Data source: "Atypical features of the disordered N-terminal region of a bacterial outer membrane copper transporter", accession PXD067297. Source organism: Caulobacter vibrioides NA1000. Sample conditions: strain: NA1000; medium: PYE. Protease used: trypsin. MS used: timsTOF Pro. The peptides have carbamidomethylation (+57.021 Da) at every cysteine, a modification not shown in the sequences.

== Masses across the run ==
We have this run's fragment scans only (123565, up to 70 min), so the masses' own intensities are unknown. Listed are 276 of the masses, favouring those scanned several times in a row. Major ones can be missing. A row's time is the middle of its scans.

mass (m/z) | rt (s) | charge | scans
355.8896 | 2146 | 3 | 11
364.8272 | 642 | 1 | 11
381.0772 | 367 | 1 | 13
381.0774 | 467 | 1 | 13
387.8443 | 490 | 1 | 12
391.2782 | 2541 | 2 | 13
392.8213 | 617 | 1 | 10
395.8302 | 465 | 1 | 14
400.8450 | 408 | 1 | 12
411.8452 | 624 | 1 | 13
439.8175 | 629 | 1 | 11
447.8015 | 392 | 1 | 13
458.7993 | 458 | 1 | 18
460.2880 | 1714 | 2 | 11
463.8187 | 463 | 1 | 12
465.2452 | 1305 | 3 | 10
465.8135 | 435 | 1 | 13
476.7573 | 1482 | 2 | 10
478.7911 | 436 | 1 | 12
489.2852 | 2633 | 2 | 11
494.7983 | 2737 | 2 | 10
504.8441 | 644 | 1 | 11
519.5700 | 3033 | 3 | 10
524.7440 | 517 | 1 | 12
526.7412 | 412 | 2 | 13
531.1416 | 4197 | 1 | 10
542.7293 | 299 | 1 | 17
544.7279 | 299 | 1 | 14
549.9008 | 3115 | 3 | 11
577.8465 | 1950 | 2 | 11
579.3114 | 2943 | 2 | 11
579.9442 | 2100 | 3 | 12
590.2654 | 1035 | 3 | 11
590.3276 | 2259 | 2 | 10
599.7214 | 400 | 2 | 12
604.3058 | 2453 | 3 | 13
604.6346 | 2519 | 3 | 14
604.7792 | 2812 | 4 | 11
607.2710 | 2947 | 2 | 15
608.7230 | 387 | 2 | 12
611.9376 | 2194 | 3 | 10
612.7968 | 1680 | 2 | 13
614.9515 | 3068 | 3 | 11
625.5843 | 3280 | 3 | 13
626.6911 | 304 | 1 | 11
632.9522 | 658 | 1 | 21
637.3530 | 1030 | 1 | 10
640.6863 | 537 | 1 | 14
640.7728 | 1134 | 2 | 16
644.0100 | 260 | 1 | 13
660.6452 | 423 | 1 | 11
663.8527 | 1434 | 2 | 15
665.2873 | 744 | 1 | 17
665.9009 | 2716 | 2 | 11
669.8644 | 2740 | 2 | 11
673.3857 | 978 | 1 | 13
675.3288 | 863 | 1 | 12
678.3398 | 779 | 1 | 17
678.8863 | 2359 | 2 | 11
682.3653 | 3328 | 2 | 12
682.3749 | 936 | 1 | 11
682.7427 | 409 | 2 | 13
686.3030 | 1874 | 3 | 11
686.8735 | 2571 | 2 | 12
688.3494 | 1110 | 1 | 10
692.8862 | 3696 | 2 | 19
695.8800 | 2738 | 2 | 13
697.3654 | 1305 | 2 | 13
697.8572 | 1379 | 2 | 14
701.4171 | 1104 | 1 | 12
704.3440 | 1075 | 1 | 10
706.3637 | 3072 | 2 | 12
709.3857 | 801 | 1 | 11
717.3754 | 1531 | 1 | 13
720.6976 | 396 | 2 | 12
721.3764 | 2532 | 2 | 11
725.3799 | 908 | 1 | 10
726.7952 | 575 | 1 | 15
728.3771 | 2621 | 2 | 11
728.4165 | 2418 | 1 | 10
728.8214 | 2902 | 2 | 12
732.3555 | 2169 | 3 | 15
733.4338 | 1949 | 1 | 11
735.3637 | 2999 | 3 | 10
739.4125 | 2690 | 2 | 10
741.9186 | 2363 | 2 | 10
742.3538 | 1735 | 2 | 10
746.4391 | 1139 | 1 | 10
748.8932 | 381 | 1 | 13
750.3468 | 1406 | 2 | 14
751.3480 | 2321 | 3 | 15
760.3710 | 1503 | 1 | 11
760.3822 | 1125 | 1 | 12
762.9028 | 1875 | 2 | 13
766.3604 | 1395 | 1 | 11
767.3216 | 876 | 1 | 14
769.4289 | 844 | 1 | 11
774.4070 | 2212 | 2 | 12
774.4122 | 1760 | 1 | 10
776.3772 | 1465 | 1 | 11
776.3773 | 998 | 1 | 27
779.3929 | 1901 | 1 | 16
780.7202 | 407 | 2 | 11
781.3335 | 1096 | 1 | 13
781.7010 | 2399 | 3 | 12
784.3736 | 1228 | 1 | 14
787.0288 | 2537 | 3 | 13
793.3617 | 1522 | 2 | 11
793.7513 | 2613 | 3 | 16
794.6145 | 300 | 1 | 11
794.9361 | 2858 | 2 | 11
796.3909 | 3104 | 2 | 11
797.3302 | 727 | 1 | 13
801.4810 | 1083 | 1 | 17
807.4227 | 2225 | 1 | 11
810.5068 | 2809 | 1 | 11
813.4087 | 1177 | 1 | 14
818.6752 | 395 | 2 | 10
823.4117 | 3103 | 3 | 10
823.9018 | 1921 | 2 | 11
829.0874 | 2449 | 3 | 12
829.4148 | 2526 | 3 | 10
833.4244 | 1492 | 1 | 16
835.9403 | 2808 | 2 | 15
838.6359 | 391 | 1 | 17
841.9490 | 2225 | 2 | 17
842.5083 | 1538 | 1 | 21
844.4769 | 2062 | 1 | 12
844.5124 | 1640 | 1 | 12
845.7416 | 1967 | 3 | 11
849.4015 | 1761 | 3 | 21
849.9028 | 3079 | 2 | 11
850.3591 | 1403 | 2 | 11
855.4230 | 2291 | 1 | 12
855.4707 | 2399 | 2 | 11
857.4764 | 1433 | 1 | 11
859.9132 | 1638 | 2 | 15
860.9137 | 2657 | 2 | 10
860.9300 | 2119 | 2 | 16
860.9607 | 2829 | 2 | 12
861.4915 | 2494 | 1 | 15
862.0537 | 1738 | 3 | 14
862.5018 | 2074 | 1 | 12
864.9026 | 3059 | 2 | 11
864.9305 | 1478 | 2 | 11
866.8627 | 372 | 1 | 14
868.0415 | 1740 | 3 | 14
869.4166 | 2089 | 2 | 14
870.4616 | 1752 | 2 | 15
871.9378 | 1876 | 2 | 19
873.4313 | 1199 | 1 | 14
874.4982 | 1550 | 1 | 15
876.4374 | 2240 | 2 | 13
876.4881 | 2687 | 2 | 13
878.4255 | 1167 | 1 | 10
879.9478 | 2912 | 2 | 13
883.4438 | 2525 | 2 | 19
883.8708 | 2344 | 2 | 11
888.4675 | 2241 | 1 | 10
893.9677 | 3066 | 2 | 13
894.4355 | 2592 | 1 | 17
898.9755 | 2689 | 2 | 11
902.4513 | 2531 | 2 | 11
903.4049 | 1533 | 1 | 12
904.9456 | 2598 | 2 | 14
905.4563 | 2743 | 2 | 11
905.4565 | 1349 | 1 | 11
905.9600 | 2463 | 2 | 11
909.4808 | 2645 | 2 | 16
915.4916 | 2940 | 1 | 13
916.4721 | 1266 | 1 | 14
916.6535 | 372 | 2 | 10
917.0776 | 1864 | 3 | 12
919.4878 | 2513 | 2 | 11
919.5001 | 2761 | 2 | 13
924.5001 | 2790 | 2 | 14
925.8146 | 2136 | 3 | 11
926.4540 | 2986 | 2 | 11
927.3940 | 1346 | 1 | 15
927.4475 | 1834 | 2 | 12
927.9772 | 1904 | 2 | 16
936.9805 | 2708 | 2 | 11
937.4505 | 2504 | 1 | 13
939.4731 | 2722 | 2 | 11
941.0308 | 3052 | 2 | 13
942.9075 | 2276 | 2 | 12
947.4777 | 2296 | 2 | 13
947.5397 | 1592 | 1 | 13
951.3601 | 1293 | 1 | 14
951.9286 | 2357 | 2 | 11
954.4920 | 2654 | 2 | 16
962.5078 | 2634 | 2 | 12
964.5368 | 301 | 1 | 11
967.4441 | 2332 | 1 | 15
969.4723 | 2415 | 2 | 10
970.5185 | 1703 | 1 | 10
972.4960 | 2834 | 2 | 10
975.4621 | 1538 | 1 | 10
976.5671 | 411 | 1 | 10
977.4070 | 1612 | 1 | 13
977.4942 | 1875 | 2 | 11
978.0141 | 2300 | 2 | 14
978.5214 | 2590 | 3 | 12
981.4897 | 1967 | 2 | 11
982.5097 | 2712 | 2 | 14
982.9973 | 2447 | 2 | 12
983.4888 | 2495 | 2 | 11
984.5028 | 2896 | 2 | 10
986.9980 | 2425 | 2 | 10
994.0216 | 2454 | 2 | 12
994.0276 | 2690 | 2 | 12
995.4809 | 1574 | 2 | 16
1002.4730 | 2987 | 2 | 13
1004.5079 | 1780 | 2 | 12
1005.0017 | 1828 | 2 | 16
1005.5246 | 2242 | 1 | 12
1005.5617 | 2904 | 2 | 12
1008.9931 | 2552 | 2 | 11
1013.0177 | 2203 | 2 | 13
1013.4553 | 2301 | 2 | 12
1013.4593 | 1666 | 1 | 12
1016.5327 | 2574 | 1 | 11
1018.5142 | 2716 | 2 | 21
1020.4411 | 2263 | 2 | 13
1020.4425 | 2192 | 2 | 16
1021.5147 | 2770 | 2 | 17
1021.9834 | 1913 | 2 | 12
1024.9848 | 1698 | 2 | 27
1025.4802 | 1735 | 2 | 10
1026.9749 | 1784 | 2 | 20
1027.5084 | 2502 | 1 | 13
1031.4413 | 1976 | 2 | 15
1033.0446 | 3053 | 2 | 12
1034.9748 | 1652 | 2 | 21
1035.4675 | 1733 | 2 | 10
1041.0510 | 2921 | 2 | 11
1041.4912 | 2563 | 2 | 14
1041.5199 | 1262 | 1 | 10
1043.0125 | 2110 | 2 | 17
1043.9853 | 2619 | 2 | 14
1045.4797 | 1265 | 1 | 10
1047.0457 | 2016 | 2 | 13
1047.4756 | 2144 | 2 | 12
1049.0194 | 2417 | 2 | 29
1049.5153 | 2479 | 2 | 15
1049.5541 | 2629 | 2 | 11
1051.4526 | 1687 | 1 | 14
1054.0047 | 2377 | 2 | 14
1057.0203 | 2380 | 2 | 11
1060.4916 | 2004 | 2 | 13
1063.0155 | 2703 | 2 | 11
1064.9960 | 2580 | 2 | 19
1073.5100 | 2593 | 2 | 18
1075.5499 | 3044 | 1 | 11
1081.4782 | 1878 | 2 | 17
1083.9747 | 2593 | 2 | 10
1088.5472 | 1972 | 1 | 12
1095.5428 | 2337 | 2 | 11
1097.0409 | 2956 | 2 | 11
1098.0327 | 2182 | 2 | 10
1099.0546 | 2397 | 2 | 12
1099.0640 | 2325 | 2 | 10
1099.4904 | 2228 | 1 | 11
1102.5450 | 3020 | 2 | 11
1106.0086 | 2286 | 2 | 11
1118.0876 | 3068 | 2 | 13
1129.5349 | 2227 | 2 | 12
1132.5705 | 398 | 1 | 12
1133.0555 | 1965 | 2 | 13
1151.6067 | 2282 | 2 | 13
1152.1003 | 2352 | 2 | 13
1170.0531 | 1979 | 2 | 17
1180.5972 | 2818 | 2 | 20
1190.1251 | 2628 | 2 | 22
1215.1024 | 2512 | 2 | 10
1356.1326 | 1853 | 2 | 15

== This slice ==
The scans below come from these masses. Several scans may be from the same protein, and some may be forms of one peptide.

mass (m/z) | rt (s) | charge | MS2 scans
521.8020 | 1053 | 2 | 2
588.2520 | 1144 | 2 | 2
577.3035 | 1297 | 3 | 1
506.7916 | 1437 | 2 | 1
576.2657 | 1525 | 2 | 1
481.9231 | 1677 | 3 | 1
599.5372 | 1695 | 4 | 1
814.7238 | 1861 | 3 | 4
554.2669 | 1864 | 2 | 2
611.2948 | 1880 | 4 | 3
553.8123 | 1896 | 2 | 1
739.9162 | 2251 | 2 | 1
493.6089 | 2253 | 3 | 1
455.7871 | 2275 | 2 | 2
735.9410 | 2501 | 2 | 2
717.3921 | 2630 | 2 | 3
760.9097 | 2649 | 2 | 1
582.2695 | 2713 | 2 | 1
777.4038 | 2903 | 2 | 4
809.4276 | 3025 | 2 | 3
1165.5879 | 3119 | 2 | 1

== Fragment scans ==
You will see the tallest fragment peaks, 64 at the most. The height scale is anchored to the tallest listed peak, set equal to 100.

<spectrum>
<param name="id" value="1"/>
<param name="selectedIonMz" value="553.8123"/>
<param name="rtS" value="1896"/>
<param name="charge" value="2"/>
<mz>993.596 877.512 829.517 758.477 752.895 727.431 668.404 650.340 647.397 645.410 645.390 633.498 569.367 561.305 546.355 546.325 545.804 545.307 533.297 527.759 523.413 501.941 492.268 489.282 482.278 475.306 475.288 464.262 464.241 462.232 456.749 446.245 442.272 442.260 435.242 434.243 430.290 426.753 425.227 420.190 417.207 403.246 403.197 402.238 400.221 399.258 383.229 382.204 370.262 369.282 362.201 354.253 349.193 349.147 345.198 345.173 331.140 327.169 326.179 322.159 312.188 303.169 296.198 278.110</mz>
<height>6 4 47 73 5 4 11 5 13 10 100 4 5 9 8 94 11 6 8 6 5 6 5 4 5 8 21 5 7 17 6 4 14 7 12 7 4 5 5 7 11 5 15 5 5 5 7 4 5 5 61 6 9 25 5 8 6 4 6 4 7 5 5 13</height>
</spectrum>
Matched peaks:
m/z 362.201: y3+ +TNK
m/z 475.288: y4+ +I
m/z 546.325: y5+ +A
m/z 645.390: y6+ +V
m/z 758.477: y7+ +L
m/z 829.517: y8+ +A
m/z 278.110: b3+ +GGY
m/z 349.147: b4+ +A
m/z 462.232: b5+ +L
m/z 561.305: b6+ +V
m/z 345.173: y3-NH3+
m/z 331.140: b4-H2O+
m/z 545.307: prec-NH3++
m/z 400.221: internal AITN
Proposed sequence: GGYALVAITNK (75%); alternatively GGYALVALTNK (20%)
These differ only by I and L, which have the same mass.

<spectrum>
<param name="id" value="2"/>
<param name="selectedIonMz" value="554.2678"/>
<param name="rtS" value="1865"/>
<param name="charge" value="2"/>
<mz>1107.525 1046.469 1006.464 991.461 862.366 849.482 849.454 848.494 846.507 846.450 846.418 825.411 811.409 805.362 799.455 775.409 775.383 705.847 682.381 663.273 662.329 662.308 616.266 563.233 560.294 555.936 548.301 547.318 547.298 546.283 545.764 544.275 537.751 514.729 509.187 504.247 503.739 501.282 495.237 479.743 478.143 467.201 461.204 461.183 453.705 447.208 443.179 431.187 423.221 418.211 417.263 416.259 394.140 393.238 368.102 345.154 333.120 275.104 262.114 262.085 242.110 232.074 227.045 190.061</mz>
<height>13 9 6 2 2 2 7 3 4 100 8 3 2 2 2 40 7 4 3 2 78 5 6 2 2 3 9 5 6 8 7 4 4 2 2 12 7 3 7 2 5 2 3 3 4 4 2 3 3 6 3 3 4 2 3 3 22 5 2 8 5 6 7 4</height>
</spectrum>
Matched peaks:
m/z 416.259: y4+
m/z 547.298: y5+ +M
m/z 662.329: y6+ +D
m/z 775.409: y7+ +L
m/z 846.450: y8+ +A
m/z 1006.464: y9+ +C
m/z 503.739: y9++
m/z 262.085: b2+ +TC
m/z 333.120: b3+ +A
m/z 805.362: b7+
m/z 862.366: b8+ +G
m/z 495.237: y9-NH3++
m/z 545.764: prec-NH3++
m/z 1107.525: prec+
m/z 232.074: internal CA
Proposed sequence: TCALDMIGAR (99%)

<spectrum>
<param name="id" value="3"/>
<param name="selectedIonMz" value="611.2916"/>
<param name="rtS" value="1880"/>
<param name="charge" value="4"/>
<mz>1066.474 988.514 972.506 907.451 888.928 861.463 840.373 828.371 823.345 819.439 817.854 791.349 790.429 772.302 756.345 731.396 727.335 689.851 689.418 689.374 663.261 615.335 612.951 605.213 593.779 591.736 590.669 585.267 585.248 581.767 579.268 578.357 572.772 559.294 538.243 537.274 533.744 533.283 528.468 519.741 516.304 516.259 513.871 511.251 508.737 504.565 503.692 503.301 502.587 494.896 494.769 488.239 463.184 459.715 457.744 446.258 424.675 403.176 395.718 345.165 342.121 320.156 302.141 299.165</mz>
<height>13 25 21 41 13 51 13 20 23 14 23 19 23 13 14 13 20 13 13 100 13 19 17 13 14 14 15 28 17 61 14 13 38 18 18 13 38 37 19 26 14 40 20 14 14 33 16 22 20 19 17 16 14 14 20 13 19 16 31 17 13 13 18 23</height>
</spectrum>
Matched peaks:
m/z 533.283: y5+
m/z 689.374: y7+ +GV
m/z 790.429: y8+ +T
m/z 395.718: y8++
m/z 861.463: y9+ +A
m/z 559.294: y12++ +QGA
m/z 823.345: b7+
m/z 581.767: b10++ +IEP
m/z 727.335: b12++ +YQ
m/z 791.349: b14++ +GA
m/z 585.267: b16+++ +AT
m/z 516.259: y5-NH3+
m/z 615.335: y6-NH3+
m/z 457.744: y10-H2O++
m/z 972.506: y11-NH3+
m/z 403.176: b7-H2O++
m/z 459.715: b8-H2O++
m/z 572.772: b10-H2O++
Proposed sequence: SHNHPSYIEPYQGAATGVGGIMR (90%)

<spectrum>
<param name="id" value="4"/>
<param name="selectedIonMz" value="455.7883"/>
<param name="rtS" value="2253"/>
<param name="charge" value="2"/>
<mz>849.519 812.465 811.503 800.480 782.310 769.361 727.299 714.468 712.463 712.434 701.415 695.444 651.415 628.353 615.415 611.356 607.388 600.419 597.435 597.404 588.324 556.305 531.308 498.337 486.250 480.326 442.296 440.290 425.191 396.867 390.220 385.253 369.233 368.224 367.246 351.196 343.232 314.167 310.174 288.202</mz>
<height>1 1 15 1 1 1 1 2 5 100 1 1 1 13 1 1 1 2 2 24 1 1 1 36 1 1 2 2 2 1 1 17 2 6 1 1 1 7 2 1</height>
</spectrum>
Matched peaks:
m/z 288.202: y2+ +LR
m/z 385.253: y3+ +P
m/z 498.337: y4+ +L
m/z 597.404: y5+ +V
m/z 712.434: y6+ +D
m/z 811.503: y7+ +V
m/z 314.167: b3+ +VVD
m/z 367.246: y3-H2O+
m/z 368.224: y3-NH3+
m/z 480.326: y4-H2O+
Proposed sequence: VVDVLPLR (99%)

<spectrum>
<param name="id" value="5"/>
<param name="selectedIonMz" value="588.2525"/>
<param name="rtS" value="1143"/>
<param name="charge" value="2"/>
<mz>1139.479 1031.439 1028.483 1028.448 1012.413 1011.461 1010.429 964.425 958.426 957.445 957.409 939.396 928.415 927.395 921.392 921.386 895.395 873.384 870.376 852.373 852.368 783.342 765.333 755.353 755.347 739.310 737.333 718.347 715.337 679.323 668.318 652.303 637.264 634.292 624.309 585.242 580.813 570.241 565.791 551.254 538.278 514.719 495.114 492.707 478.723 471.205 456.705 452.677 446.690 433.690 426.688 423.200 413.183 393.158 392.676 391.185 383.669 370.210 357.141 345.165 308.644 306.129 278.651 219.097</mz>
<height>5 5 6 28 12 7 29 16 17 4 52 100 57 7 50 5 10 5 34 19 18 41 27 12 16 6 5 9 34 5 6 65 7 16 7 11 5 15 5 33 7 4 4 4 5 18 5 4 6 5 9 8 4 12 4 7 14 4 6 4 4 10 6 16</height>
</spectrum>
Matched peaks:
m/z 219.097: y2+ +AE
m/z 306.129: y3+ +S
m/z 393.158: y4+ +S
m/z 423.200: b4+
m/z 551.254: b6+ +GA
m/z 652.303: b7+ +T
m/z 783.342: b8+ +M
m/z 870.376: b9+ +S
m/z 957.409: b10+ +S
m/z 1028.448: b11+ +A
m/z 514.719: b11++
m/z 634.292: b7-H2O+
m/z 765.333: b8-H2O+
m/z 852.368: b9-H2O+
m/z 426.688: b9-H2O++
m/z 939.396: b10-H2O+
m/z 1010.429: b11-H2O+
m/z 624.309: a7+
m/z 755.347: a8+
Proposed sequence: DGIHGATMSSAE (99%)

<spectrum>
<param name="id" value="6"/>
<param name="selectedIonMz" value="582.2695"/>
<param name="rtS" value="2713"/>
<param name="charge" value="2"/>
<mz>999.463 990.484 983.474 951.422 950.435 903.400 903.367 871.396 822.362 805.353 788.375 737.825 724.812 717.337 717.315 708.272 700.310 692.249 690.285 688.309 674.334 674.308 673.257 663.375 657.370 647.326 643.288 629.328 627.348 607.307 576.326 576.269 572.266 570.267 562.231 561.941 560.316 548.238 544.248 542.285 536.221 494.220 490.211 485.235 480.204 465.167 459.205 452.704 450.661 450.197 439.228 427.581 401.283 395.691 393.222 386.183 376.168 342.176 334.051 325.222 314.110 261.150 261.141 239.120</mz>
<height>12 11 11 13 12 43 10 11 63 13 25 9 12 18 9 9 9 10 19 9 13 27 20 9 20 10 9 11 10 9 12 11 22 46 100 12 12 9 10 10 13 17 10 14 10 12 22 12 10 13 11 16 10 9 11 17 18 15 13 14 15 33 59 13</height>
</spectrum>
Matched peaks:
m/z 261.141: y2+ +LE
m/z 376.168: y3+ +D
m/z 822.362: y7+
m/z 950.435: y8+ +Q
m/z 342.176: b3+ +NVQ
m/z 439.228: b4+ +P
m/z 570.267: b5+ +M
m/z 717.337: b6+ +F
m/z 788.375: b7+ +A
m/z 903.400: b8+ +D
m/z 576.269: y5-H2O+
m/z 700.310: b6-NH3+
m/z 999.463: b9-NH3+
m/z 562.231: internal PMFAD
Proposed sequence: NVQPMFADLE (99%)

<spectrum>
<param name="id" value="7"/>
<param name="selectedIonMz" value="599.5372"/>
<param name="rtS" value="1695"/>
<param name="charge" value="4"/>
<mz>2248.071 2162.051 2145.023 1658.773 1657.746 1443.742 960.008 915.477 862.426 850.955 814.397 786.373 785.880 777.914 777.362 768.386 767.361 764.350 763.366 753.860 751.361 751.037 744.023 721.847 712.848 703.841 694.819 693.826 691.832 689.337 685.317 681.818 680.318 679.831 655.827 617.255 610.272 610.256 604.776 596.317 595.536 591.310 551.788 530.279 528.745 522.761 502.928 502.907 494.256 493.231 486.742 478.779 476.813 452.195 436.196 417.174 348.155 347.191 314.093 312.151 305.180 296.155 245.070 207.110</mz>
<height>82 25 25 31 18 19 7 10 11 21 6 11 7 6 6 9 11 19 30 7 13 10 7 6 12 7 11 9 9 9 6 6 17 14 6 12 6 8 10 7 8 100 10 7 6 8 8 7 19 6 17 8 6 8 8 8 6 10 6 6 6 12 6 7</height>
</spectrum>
Matched peaks:
m/z 347.191: y3+ +AEK
m/z 494.256: y4+ +F
m/z 591.310: y5+ +P
m/z 763.366: y7+ +GD
m/z 862.426: y8+ +V
m/z 1443.742: y13+
m/z 850.955: y15++ +EK
m/z 915.477: y16++ +E
m/z 2248.071: y20+
m/z 436.196: b11+++
m/z 767.361: b13++ +VQ
m/z 486.742: y9-H2O++
m/z 777.914: y14-NH3++
m/z 694.819: b12-NH3++
m/z 207.110: a2+
m/z 348.155: internal FAE
m/z 417.174: internal GDPF
Proposed sequence: FSEDSEEKRPTVQVGDPFAEK (99%)

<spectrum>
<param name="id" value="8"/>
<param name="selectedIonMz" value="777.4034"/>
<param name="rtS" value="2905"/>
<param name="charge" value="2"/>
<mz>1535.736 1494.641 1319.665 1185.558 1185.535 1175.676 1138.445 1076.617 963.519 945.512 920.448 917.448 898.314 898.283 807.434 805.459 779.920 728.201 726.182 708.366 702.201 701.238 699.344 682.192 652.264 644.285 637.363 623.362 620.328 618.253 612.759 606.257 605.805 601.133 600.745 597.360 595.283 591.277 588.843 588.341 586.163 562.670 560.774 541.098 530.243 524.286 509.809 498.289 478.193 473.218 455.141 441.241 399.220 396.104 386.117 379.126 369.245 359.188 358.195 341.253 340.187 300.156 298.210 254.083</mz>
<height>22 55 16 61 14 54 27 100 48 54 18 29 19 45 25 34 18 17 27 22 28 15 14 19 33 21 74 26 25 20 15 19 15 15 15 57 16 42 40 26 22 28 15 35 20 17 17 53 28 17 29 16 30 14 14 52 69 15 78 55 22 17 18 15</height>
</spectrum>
Matched peaks:
m/z 379.126: y3+ +CAE
m/z 478.193: y4+ +V
m/z 591.277: y5+ +L
m/z 917.448: y9+
m/z 1185.558: y12+ +PGN
m/z 369.245: b4+
m/z 637.363: b7+ +PGN
m/z 805.459: b9+ +PA
m/z 963.519: b11+ +SA
m/z 1076.617: b12+ +L
m/z 1175.676: b13+ +V
m/z 620.328: b7-NH3+
m/z 945.512: b11-H2O+
m/z 341.253: a4+
Proposed sequence: VVGLPGNPASALVCAE (90%)

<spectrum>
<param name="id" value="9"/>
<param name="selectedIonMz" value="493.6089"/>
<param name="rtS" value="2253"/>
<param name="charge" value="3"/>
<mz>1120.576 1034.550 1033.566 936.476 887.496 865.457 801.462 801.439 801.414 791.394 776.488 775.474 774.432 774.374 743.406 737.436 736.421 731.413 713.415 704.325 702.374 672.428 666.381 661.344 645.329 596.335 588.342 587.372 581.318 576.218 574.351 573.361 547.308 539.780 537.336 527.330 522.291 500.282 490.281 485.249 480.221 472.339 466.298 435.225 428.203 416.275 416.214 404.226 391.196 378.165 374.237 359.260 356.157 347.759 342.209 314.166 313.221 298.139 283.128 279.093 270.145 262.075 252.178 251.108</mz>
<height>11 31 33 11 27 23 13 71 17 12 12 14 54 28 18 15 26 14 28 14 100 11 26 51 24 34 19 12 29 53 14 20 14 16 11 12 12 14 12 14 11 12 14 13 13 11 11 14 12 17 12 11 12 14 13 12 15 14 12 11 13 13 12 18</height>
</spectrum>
Matched peaks:
m/z 359.260: y3+ +VLK
m/z 573.361: y5+ +DV
m/z 736.421: y6+ +Y
m/z 865.457: y7+ +E
m/z 1033.566: y9+ +PA
m/z 581.318: y10++ +K
m/z 666.381: y12++ +GL
m/z 743.406: b7+
m/z 1120.576: b10+ +YDV
Proposed sequence: FGLKPAEYDVVLK (99%)

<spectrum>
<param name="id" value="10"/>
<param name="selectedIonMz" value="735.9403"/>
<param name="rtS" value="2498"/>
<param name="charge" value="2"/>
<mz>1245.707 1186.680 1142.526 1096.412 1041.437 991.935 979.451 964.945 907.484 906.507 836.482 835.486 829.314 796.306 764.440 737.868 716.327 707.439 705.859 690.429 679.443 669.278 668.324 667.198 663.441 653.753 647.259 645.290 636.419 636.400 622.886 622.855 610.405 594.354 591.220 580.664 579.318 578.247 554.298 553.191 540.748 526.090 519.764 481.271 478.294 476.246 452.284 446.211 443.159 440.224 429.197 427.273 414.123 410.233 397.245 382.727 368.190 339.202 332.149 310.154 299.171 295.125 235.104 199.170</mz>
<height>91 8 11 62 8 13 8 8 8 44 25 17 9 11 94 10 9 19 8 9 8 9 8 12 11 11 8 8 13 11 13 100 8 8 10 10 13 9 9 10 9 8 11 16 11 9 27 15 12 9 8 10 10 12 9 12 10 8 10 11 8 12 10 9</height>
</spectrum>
Matched peaks:
m/z 554.298: y6+
m/z 764.440: y8+ +PL
m/z 382.727: y8++
m/z 835.486: y9+ +A
m/z 906.507: y10+ +A
m/z 622.855: y14++
m/z 452.284: b5+
m/z 636.400: b7+ +LA
m/z 707.439: b8+ +A
m/z 440.224: y5-NH3+
m/z 679.443: a8+
m/z 339.202: internal IPAG
m/z 481.271: internal PAGLAA
Proposed sequence: LIPAGLAAPLPAGGPR (90%)

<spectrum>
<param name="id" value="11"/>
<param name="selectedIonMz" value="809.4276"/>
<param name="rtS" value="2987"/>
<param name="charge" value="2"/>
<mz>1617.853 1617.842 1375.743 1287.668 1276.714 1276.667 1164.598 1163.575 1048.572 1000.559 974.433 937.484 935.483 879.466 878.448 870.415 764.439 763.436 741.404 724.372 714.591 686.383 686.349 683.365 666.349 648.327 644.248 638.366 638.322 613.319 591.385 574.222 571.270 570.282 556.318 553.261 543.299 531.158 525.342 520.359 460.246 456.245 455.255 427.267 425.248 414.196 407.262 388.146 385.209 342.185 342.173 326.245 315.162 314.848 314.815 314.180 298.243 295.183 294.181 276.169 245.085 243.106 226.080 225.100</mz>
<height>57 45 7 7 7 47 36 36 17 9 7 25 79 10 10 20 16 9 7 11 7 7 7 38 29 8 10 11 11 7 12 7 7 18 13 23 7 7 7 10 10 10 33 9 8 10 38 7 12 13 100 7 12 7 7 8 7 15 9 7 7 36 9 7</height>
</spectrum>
Matched peaks:
m/z 294.181: y2+ +FK
m/z 407.262: y3+ +I
m/z 520.359: y4+ +I
m/z 591.385: y5+ +A
m/z 763.436: y7+ +GD
m/z 878.448: y8+ +D
m/z 935.483: y9+ +G
m/z 1048.572: y10+ +I
m/z 1163.575: y11+ +D
m/z 1276.667: y12+ +I
m/z 1375.743: y13+ +V
m/z 243.106: b3+ +NAG
m/z 342.173: b4+ +V
m/z 455.255: b5+ +I
m/z 570.282: b6+ +D
m/z 683.365: b7+ +I
m/z 276.169: y2-H2O+
m/z 225.100: b3-H2O+
m/z 226.080: b3-NH3+
m/z 553.261: b6-NH3+
m/z 666.349: b7-NH3+
m/z 314.180: a4+
m/z 1617.842: prec+
Proposed sequence: NAGVIDIGDGDAIIFK (99%)

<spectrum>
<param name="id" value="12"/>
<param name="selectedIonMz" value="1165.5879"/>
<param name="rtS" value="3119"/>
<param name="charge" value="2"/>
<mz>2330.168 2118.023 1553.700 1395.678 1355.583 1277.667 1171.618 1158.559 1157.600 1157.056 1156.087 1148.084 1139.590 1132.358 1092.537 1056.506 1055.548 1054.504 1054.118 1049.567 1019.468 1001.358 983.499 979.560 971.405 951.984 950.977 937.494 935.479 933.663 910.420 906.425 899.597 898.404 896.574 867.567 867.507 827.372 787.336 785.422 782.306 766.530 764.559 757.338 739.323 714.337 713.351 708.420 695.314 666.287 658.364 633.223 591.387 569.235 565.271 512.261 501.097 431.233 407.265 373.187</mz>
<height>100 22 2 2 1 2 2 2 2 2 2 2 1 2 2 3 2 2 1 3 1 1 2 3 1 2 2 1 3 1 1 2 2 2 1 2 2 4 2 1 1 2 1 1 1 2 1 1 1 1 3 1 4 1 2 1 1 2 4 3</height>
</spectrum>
Relative to scan 11, the neutral mass is about 712.32 Da heavier. Shared peaks include that scan's y3+, y5+ and y9+. Shifted by that mass: that scan's b4+ to 1054.504 (b11+ here), b7+ to 1395.678 (b14+ here).
Matched peaks:
m/z 407.265: y3+ +IFK
m/z 591.387: y5+ +AI
m/z 935.479: y9+
m/z 950.977: y19++
m/z 2118.023: y21+ +CG
m/z 373.187: b3+ +VIC
m/z 827.372: b8+
m/z 898.404: b9+ +A
m/z 1054.504: b11+ +GV
m/z 1395.678: b14+ +IDI
m/z 695.314: b7-H2O+
m/z 1157.056: prec-NH3++
m/z 2330.168: prec+
Proposed sequence: VICGPGENAGVIDIGDGDAIIFK (90%)

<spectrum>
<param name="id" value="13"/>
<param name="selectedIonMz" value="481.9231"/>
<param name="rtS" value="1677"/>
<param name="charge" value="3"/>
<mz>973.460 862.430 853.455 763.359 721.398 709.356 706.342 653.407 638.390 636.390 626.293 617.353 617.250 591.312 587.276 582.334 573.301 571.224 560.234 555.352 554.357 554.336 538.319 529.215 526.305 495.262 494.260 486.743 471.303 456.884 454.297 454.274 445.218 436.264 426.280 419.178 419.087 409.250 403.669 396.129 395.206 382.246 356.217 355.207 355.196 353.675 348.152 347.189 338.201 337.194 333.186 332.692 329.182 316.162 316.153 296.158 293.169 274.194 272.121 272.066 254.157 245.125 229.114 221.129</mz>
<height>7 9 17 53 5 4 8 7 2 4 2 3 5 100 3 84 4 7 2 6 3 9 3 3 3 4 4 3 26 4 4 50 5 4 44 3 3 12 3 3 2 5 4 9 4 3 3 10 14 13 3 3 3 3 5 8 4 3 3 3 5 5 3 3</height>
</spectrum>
Against scan 7, this peptide measures about 951.37 Da lighter. The peaks in common include that scan's y3+, y4+, y5+, y7+ and y8+.
Matched peaks:
m/z 347.189: y3+ +AEK
m/z 494.260: y4+ +F
m/z 591.312: y5+ +P
m/z 296.158: y5++
m/z 706.342: y6+ +D
m/z 353.675: y6++
m/z 763.359: y7+ +G
m/z 862.430: y8+ +V
m/z 254.157: b2+ +RP
m/z 355.207: b3+ +T
m/z 454.274: b4+ +V
m/z 582.334: b5+ +Q
m/z 853.455: b8+ +VGD
m/z 329.182: y3-H2O+
m/z 573.301: y5-H2O+
m/z 973.460: y9-NH3+
m/z 486.743: y9-H2O++
m/z 337.194: b3-H2O+
m/z 436.264: b4-H2O+
m/z 332.692: b6-NH3++
m/z 721.398: b7-NH3+
m/z 426.280: a4+
m/z 554.336: a5+
m/z 272.121: internal VGD
m/z 316.162: internal PFA
m/z 348.152: internal FAE
Proposed sequence: RPTVQVGDPFAEK (99%)

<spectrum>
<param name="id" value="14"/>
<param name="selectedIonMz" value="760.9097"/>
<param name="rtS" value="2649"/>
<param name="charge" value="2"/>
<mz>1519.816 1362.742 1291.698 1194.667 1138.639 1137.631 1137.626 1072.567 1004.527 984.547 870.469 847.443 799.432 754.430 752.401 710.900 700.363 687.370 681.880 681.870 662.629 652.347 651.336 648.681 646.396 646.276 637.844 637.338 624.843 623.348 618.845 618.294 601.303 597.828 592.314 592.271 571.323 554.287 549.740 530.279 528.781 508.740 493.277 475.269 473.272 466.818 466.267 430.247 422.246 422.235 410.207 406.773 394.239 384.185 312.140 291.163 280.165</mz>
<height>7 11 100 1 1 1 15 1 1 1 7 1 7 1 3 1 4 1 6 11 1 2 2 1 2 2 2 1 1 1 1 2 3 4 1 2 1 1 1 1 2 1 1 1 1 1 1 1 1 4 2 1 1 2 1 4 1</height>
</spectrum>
Matched peaks:
m/z 291.163: y3+ +GSK
m/z 601.303: y5+ +YF
m/z 700.363: y6+ +V
m/z 799.432: y7+ +V
m/z 870.469: y8+ +A
m/z 1137.631: y11+ +PGL
m/z 1194.667: y12+ +G
m/z 597.828: y12++
m/z 1291.698: y13+ +P
m/z 1362.742: y14+ +A
m/z 681.870: y14++
m/z 384.185: b5+
m/z 651.336: b8+ +PGL
m/z 637.338: y13-H2O++
m/z 637.844: y13-NH3++
m/z 623.348: a8+
m/z 752.401: prec-NH3++
m/z 410.207: internal VYF
m/z 422.235: internal PGPGL
m/z 493.277: internal PGPGLA
m/z 1138.639: y11+ iso1
Proposed sequence: SAAPGPGLAVVYFGSK (99%)

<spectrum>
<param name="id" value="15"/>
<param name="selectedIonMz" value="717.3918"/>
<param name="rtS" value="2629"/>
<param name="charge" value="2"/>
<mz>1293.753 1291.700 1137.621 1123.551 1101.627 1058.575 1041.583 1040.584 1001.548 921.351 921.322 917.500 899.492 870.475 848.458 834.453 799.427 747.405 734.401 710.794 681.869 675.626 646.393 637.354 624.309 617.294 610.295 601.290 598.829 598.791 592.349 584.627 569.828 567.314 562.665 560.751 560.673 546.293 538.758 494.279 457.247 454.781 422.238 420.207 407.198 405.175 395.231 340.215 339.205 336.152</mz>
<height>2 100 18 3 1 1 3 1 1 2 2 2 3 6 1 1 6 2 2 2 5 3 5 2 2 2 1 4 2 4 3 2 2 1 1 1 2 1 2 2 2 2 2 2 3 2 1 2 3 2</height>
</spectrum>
Compared with scan 14, the neutral mass is about 87.04 Da lighter. Recurring here: that scan's y5+, y7+, y8+, y11+, y13+ and y14++.
Matched peaks:
m/z 601.290: y5+
m/z 799.427: y7+ +VV
m/z 870.475: y8+ +A
m/z 1040.584: y10+ +GL
m/z 1137.621: y11+ +P
m/z 1291.700: y13+ +PG
m/z 681.869: y14++ +A
m/z 734.401: b9+
m/z 637.354: y13-H2O++
m/z 546.293: b7-H2O+
m/z 422.238: internal PGPGL
Proposed sequence: AAPGPGLAVVYFGSK (99%)

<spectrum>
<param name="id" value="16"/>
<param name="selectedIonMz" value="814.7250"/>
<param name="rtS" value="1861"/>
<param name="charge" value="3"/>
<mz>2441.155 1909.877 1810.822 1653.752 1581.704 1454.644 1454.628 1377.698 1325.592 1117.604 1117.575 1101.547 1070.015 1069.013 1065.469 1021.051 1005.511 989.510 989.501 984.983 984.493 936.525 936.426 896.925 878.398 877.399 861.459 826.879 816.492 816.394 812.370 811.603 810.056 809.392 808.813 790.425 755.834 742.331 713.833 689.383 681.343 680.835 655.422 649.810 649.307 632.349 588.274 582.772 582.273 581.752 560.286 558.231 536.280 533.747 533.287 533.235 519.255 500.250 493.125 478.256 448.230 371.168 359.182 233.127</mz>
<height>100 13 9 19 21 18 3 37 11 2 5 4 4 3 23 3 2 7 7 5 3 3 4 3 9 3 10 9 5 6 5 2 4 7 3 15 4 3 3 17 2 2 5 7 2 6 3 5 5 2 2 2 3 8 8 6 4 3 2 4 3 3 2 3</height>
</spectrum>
The same neutral mass as scan 3, in a different charge state and at about the same time. Recurring here: scan 3's y5+, y7+, y8+ and y9+.
Matched peaks:
m/z 533.287: y5+
m/z 632.349: y6+ +V
m/z 689.383: y7+ +G
m/z 790.425: y8+ +T
m/z 861.459: y9+ +A
m/z 989.510: y11+ +GA
m/z 1117.575: y12+ +Q
m/z 1377.698: y14+ +PY
m/z 936.426: b8+
m/z 1065.469: b9+ +E
m/z 533.235: b9++
m/z 1325.592: b11+ +PY
m/z 755.834: b13++ +QG
m/z 1581.704: b14+ +A
m/z 826.879: b15++ +A
m/z 877.399: b16++ +T
m/z 1810.822: b17+ +G
m/z 1909.877: b18+ +V
m/z 1069.013: b21++ +GGI
m/z 680.835: y14-NH3++
m/z 588.274: internal PYQGAA
Proposed sequence: SHNHPSYIEPYQGAATGVGGIMR (99%)

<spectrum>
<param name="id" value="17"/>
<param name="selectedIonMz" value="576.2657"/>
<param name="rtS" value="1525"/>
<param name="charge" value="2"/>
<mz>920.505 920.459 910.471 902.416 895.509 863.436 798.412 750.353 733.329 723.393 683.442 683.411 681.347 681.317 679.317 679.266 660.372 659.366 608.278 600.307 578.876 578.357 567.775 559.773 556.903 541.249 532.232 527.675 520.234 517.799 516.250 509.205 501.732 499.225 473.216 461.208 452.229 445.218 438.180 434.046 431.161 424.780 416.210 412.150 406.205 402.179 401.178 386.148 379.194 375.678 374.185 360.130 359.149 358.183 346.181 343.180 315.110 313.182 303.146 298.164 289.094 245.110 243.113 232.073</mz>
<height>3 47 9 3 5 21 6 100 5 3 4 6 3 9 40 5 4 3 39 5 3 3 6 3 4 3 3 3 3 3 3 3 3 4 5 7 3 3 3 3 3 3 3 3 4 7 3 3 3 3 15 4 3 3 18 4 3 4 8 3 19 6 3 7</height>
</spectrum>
Matched peaks:
m/z 346.181: y3+ +GNR
m/z 461.208: y4+ +D
m/z 608.278: y5+ +F
m/z 679.317: y6+ +A
m/z 750.353: y7+ +A
m/z 375.678: y7++
m/z 863.436: y8+ +I
m/z 920.459: y9+ +G
m/z 232.073: b2+ +AC
m/z 289.094: b3+ +G
m/z 402.179: b4+ +I
m/z 473.216: b5+ +A
m/z 733.329: y7-NH3+
m/z 532.232: y10-NH3++
m/z 374.185: a4+
m/z 445.218: a5+
Proposed sequence: ACGIAAFDGNR (99%)

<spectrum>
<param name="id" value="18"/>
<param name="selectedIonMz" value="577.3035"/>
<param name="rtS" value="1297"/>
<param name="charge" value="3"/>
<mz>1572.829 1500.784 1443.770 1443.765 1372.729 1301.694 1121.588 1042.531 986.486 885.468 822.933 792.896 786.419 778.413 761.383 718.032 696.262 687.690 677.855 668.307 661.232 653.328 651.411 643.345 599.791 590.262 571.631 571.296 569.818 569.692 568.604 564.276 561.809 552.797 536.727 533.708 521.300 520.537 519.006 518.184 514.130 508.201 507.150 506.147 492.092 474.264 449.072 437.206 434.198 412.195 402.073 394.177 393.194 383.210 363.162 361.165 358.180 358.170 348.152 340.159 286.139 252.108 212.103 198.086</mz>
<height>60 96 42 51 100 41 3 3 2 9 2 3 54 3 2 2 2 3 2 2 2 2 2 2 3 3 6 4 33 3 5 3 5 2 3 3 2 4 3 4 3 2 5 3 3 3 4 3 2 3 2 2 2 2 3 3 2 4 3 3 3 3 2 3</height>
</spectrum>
Matched peaks:
m/z 474.264: y4+
m/z 885.468: y9+
m/z 521.300: y10++ +R
m/z 569.818: y11++ +P
m/z 1301.694: y12+ +Y
m/z 1372.729: y13+ +A
m/z 1443.770: y14+ +A
m/z 1500.784: y15+ +G
m/z 786.419: y16++ +A
m/z 358.170: b5+
m/z 1121.588: y11-NH3+
m/z 677.855: y13-H2O++
m/z 212.103: b3-H2O+
m/z 340.159: b5-H2O+
m/z 571.296: prec-H2O+++
m/z 571.631: prec-NH3+++
Proposed sequence: SAAGAAYPRPVASGEAVR (99%)

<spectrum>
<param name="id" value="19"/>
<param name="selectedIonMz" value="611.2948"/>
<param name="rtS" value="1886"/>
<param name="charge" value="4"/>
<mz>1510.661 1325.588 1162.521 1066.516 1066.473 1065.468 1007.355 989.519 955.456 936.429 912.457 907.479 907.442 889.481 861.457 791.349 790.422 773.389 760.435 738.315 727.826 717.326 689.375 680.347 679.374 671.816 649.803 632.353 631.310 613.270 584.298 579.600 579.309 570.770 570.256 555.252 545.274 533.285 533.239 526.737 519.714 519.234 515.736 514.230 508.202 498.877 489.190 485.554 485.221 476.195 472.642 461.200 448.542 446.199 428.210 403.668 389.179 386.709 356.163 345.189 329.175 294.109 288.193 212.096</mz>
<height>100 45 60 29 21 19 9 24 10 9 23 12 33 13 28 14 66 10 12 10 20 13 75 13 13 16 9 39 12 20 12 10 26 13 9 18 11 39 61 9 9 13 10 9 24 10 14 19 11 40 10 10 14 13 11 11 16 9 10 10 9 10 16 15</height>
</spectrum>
Same neutral mass as scan 16, at another charge and at about the same time. The peaks in common include scan 16's b9++, b11+, y5+, y6+, y7+, y8+, y9+ and y11+.
Matched peaks:
m/z 533.285: y5+
m/z 632.353: y6+ +V
m/z 689.375: y7+ +G
m/z 345.189: y7++
m/z 790.422: y8+ +T
m/z 861.457: y9+ +A
m/z 989.519: y11+ +GA
m/z 476.195: b4+
m/z 936.429: b8+
m/z 1065.468: b9+ +E
m/z 533.239: b9++
m/z 1162.521: b10+ +P
m/z 1325.588: b11+ +Y
m/z 485.221: b12+++ +Q
m/z 1510.661: b13+ +G
m/z 791.349: b14++ +A
m/z 773.389: y8-NH3+
m/z 386.709: y8-H2O++
m/z 680.347: y14-H2O++
m/z 403.668: b7-NH3++
m/z 389.179: internal PYQ
m/z 446.199: internal PYQG
m/z 1066.473: b9+ iso1
Proposed sequence: SHNHPSYIEPYQGAATGVGGIMR (99%)

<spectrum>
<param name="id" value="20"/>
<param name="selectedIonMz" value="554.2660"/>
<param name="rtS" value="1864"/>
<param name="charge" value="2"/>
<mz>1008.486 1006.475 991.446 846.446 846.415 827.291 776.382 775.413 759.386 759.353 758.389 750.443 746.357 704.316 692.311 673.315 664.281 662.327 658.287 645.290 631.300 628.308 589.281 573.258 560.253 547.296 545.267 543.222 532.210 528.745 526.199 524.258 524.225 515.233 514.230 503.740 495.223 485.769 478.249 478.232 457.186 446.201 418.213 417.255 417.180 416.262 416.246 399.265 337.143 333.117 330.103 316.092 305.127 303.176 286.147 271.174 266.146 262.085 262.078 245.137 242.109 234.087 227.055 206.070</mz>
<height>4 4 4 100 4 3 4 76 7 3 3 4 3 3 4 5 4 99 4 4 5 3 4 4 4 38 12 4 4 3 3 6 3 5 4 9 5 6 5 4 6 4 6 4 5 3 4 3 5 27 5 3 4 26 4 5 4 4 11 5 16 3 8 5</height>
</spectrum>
The same precursor as scan 2 and at about the same time. Recurring here: scan 2's b3+, y4+, y5+, y6+, y7+, y8+, y9+ and y9++.
Matched peaks:
m/z 303.176: y3+ +GAR
m/z 416.262: y4+ +I
m/z 547.296: y5+ +M
m/z 662.327: y6+ +D
m/z 775.413: y7+ +L
m/z 846.446: y8+ +A
m/z 1006.475: y9+ +C
m/z 503.740: y9++
m/z 262.085: b2+ +TC
m/z 333.117: b3+ +A
m/z 446.201: b4+ +L
m/z 286.147: y3-NH3+
m/z 645.290: y6-NH3+
m/z 758.389: y7-NH3+
m/z 495.223: y9-NH3++
m/z 543.222: b5-H2O+
m/z 234.087: a2+
m/z 305.127: a3+
m/z 418.213: a4+
m/z 545.267: prec-H2O++
m/z 417.180: internal DMIG
Proposed sequence: TCALDMIGAR (99%)

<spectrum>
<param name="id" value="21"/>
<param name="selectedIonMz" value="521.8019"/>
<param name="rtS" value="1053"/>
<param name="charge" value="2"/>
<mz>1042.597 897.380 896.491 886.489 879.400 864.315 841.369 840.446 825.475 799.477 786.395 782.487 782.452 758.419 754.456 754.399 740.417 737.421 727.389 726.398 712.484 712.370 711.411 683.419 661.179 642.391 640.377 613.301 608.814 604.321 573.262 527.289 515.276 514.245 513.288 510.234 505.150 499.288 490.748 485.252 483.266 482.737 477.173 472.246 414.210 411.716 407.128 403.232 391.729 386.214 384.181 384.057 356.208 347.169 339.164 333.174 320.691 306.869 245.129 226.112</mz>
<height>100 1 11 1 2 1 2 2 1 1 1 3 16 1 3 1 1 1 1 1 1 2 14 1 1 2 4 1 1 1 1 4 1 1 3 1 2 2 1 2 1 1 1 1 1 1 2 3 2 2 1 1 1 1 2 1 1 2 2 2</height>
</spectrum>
Matched peaks:
m/z 403.232: y4+
m/z 886.489: y8+
m/z 414.210: b3+ +REQ
m/z 527.289: b4+ +L
m/z 640.377: b5+ +L
m/z 320.691: b5++
m/z 711.411: b6+ +A
m/z 356.208: b6++
m/z 782.452: b7+ +A
m/z 391.729: b7++
m/z 896.491: b8+ +N
m/z 499.288: y5-NH3+
m/z 740.417: y7-NH3+
m/z 386.214: a3+
m/z 683.419: a6+
m/z 754.456: a7+
m/z 513.288: prec-NH3++
m/z 1042.597: prec+
Proposed sequence: REQLLAANK (99%)

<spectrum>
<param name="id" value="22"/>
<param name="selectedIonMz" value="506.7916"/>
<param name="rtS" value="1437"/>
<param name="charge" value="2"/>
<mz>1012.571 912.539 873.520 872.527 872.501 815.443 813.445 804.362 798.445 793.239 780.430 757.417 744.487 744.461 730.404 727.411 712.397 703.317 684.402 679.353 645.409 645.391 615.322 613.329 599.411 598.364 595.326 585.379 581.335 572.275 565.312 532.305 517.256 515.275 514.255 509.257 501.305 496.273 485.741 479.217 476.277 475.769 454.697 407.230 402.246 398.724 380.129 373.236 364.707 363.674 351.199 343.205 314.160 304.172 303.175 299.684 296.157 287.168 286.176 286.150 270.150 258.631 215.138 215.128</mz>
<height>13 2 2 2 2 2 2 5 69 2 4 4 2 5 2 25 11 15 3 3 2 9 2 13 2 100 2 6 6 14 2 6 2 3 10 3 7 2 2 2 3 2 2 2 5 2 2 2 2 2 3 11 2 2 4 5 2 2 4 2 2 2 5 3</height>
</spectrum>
Matched peaks:
m/z 303.175: y3+ +AGR
m/z 402.246: y4+ +V
m/z 501.305: y5+ +V
m/z 598.364: y6+ +P
m/z 299.684: y6++
m/z 727.411: y7+ +E
m/z 798.445: y8+ +A
m/z 215.138: b2+ +TL
m/z 286.176: b3+ +A
m/z 286.150: y3-NH3+
m/z 581.335: y6-NH3+
m/z 780.430: y8-H2O+
m/z 1012.571: prec+
Proposed sequence: TLAEPVVAGR (99%)

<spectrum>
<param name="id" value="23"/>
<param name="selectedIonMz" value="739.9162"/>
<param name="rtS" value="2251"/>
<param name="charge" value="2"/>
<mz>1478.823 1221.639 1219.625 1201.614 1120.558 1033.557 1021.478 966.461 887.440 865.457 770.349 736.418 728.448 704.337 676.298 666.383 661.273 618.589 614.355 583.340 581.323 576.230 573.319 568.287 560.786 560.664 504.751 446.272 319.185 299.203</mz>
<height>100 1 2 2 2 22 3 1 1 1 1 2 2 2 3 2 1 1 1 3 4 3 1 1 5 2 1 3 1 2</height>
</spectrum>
The same neutral mass as scan 9, at another charge and at about the same time. The peaks in common include that scan's b10+, y6+, y7+, y9+, y10++ and y12++.
Matched peaks:
m/z 736.418: y6+
m/z 865.457: y7+ +E
m/z 1033.557: y9+ +PA
m/z 581.323: y10++ +K
m/z 666.383: y12++ +GL
m/z 446.272: b4+
m/z 614.355: b6+ +PA
m/z 1021.478: b9+ +EYD
m/z 1120.558: b10+ +V
m/z 560.786: b10++
m/z 1219.625: b11+ +V
m/z 1201.614: b11-H2O+
m/z 299.203: internal GLK
Proposed sequence: FGLKPAEYDVVLK (99%)

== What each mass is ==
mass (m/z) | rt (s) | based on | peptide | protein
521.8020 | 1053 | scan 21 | REQLLAANK | purF
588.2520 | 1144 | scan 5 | DGIHGATMSSAE | purL
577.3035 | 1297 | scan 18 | SAAGAAYPRPVASGEAVR | Molybdopterin molybdenumtransferase (A0A0H3CCZ0)
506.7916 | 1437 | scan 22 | TLAEPVVAGR | Molybdopterin molybdenumtransferase (A0A0H3CCZ0)
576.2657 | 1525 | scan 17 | ACGIAAFDGNR | purF
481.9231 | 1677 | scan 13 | RPTVQVGDPFAEK | purL
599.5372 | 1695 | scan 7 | FSEDSEEKRPTVQVGDPFAEK | purL
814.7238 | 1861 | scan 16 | SHNHPSYIEPYQGAATGVGGIMR | purL
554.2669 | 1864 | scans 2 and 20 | TCALDMIGAR | purF
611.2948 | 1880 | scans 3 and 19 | SHNHPSYIEPYQGAATGVGGIMR | purL
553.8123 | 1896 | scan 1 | GGYALVAITNK (I or L uncertain) | purF
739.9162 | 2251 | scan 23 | FGLKPAEYDVVLK | purL
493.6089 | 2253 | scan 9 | FGLKPAEYDVVLK | purL
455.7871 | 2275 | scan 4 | VVDVLPLR | Molybdopterin molybdenumtransferase (A0A0H3CCZ0)
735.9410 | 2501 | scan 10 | LIPAGLAAPLPAGGPR | Molybdopterin molybdenumtransferase (A0A0H3CCZ0)
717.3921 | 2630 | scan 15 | AAPGPGLAVVYFGSK | purL
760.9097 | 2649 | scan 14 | SAAPGPGLAVVYFGSK | purL
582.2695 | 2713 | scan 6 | NVQPMFADLE | purF
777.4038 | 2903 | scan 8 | VVGLPGNPASALVCAE | Molybdopterin molybdenumtransferase (A0A0H3CCZ0)
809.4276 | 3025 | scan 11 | NAGVIDIGDGDAIIFK | purL
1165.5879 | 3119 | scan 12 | VICGPGENAGVIDIGDGDAIIFK | purL

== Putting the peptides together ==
- Scans 1, 2, 6, 17, 20 and 21: 5 peptides of Amidophosphoribosyltransferase (purF, A0A0H3C8U0). These scans cover residues 57-67, 111-120, 183-193, 222-231 and 418-426 of its 500 residues.
- Scans 3, 5, 7, 9, 11, 12, 13, 14, 15, 16, 19 and 23: 9 peptides of Phosphoribosylformylglycinamidine synthase subunit PurL (purL, Q9A5F0). These scans cover residues 19-31, 72-94, 97-119, 200-215 and 219-251 of its 739 residues.
- Scans 4, 8, 10, 18 and 22: 5 peptides of Molybdopterin molybdenumtransferase (CCNA_03315, A0A0H3CCZ0). These scans cover residues 42-51, 83-100, 297-312, 331-346 and 399-406 of its 408 residues.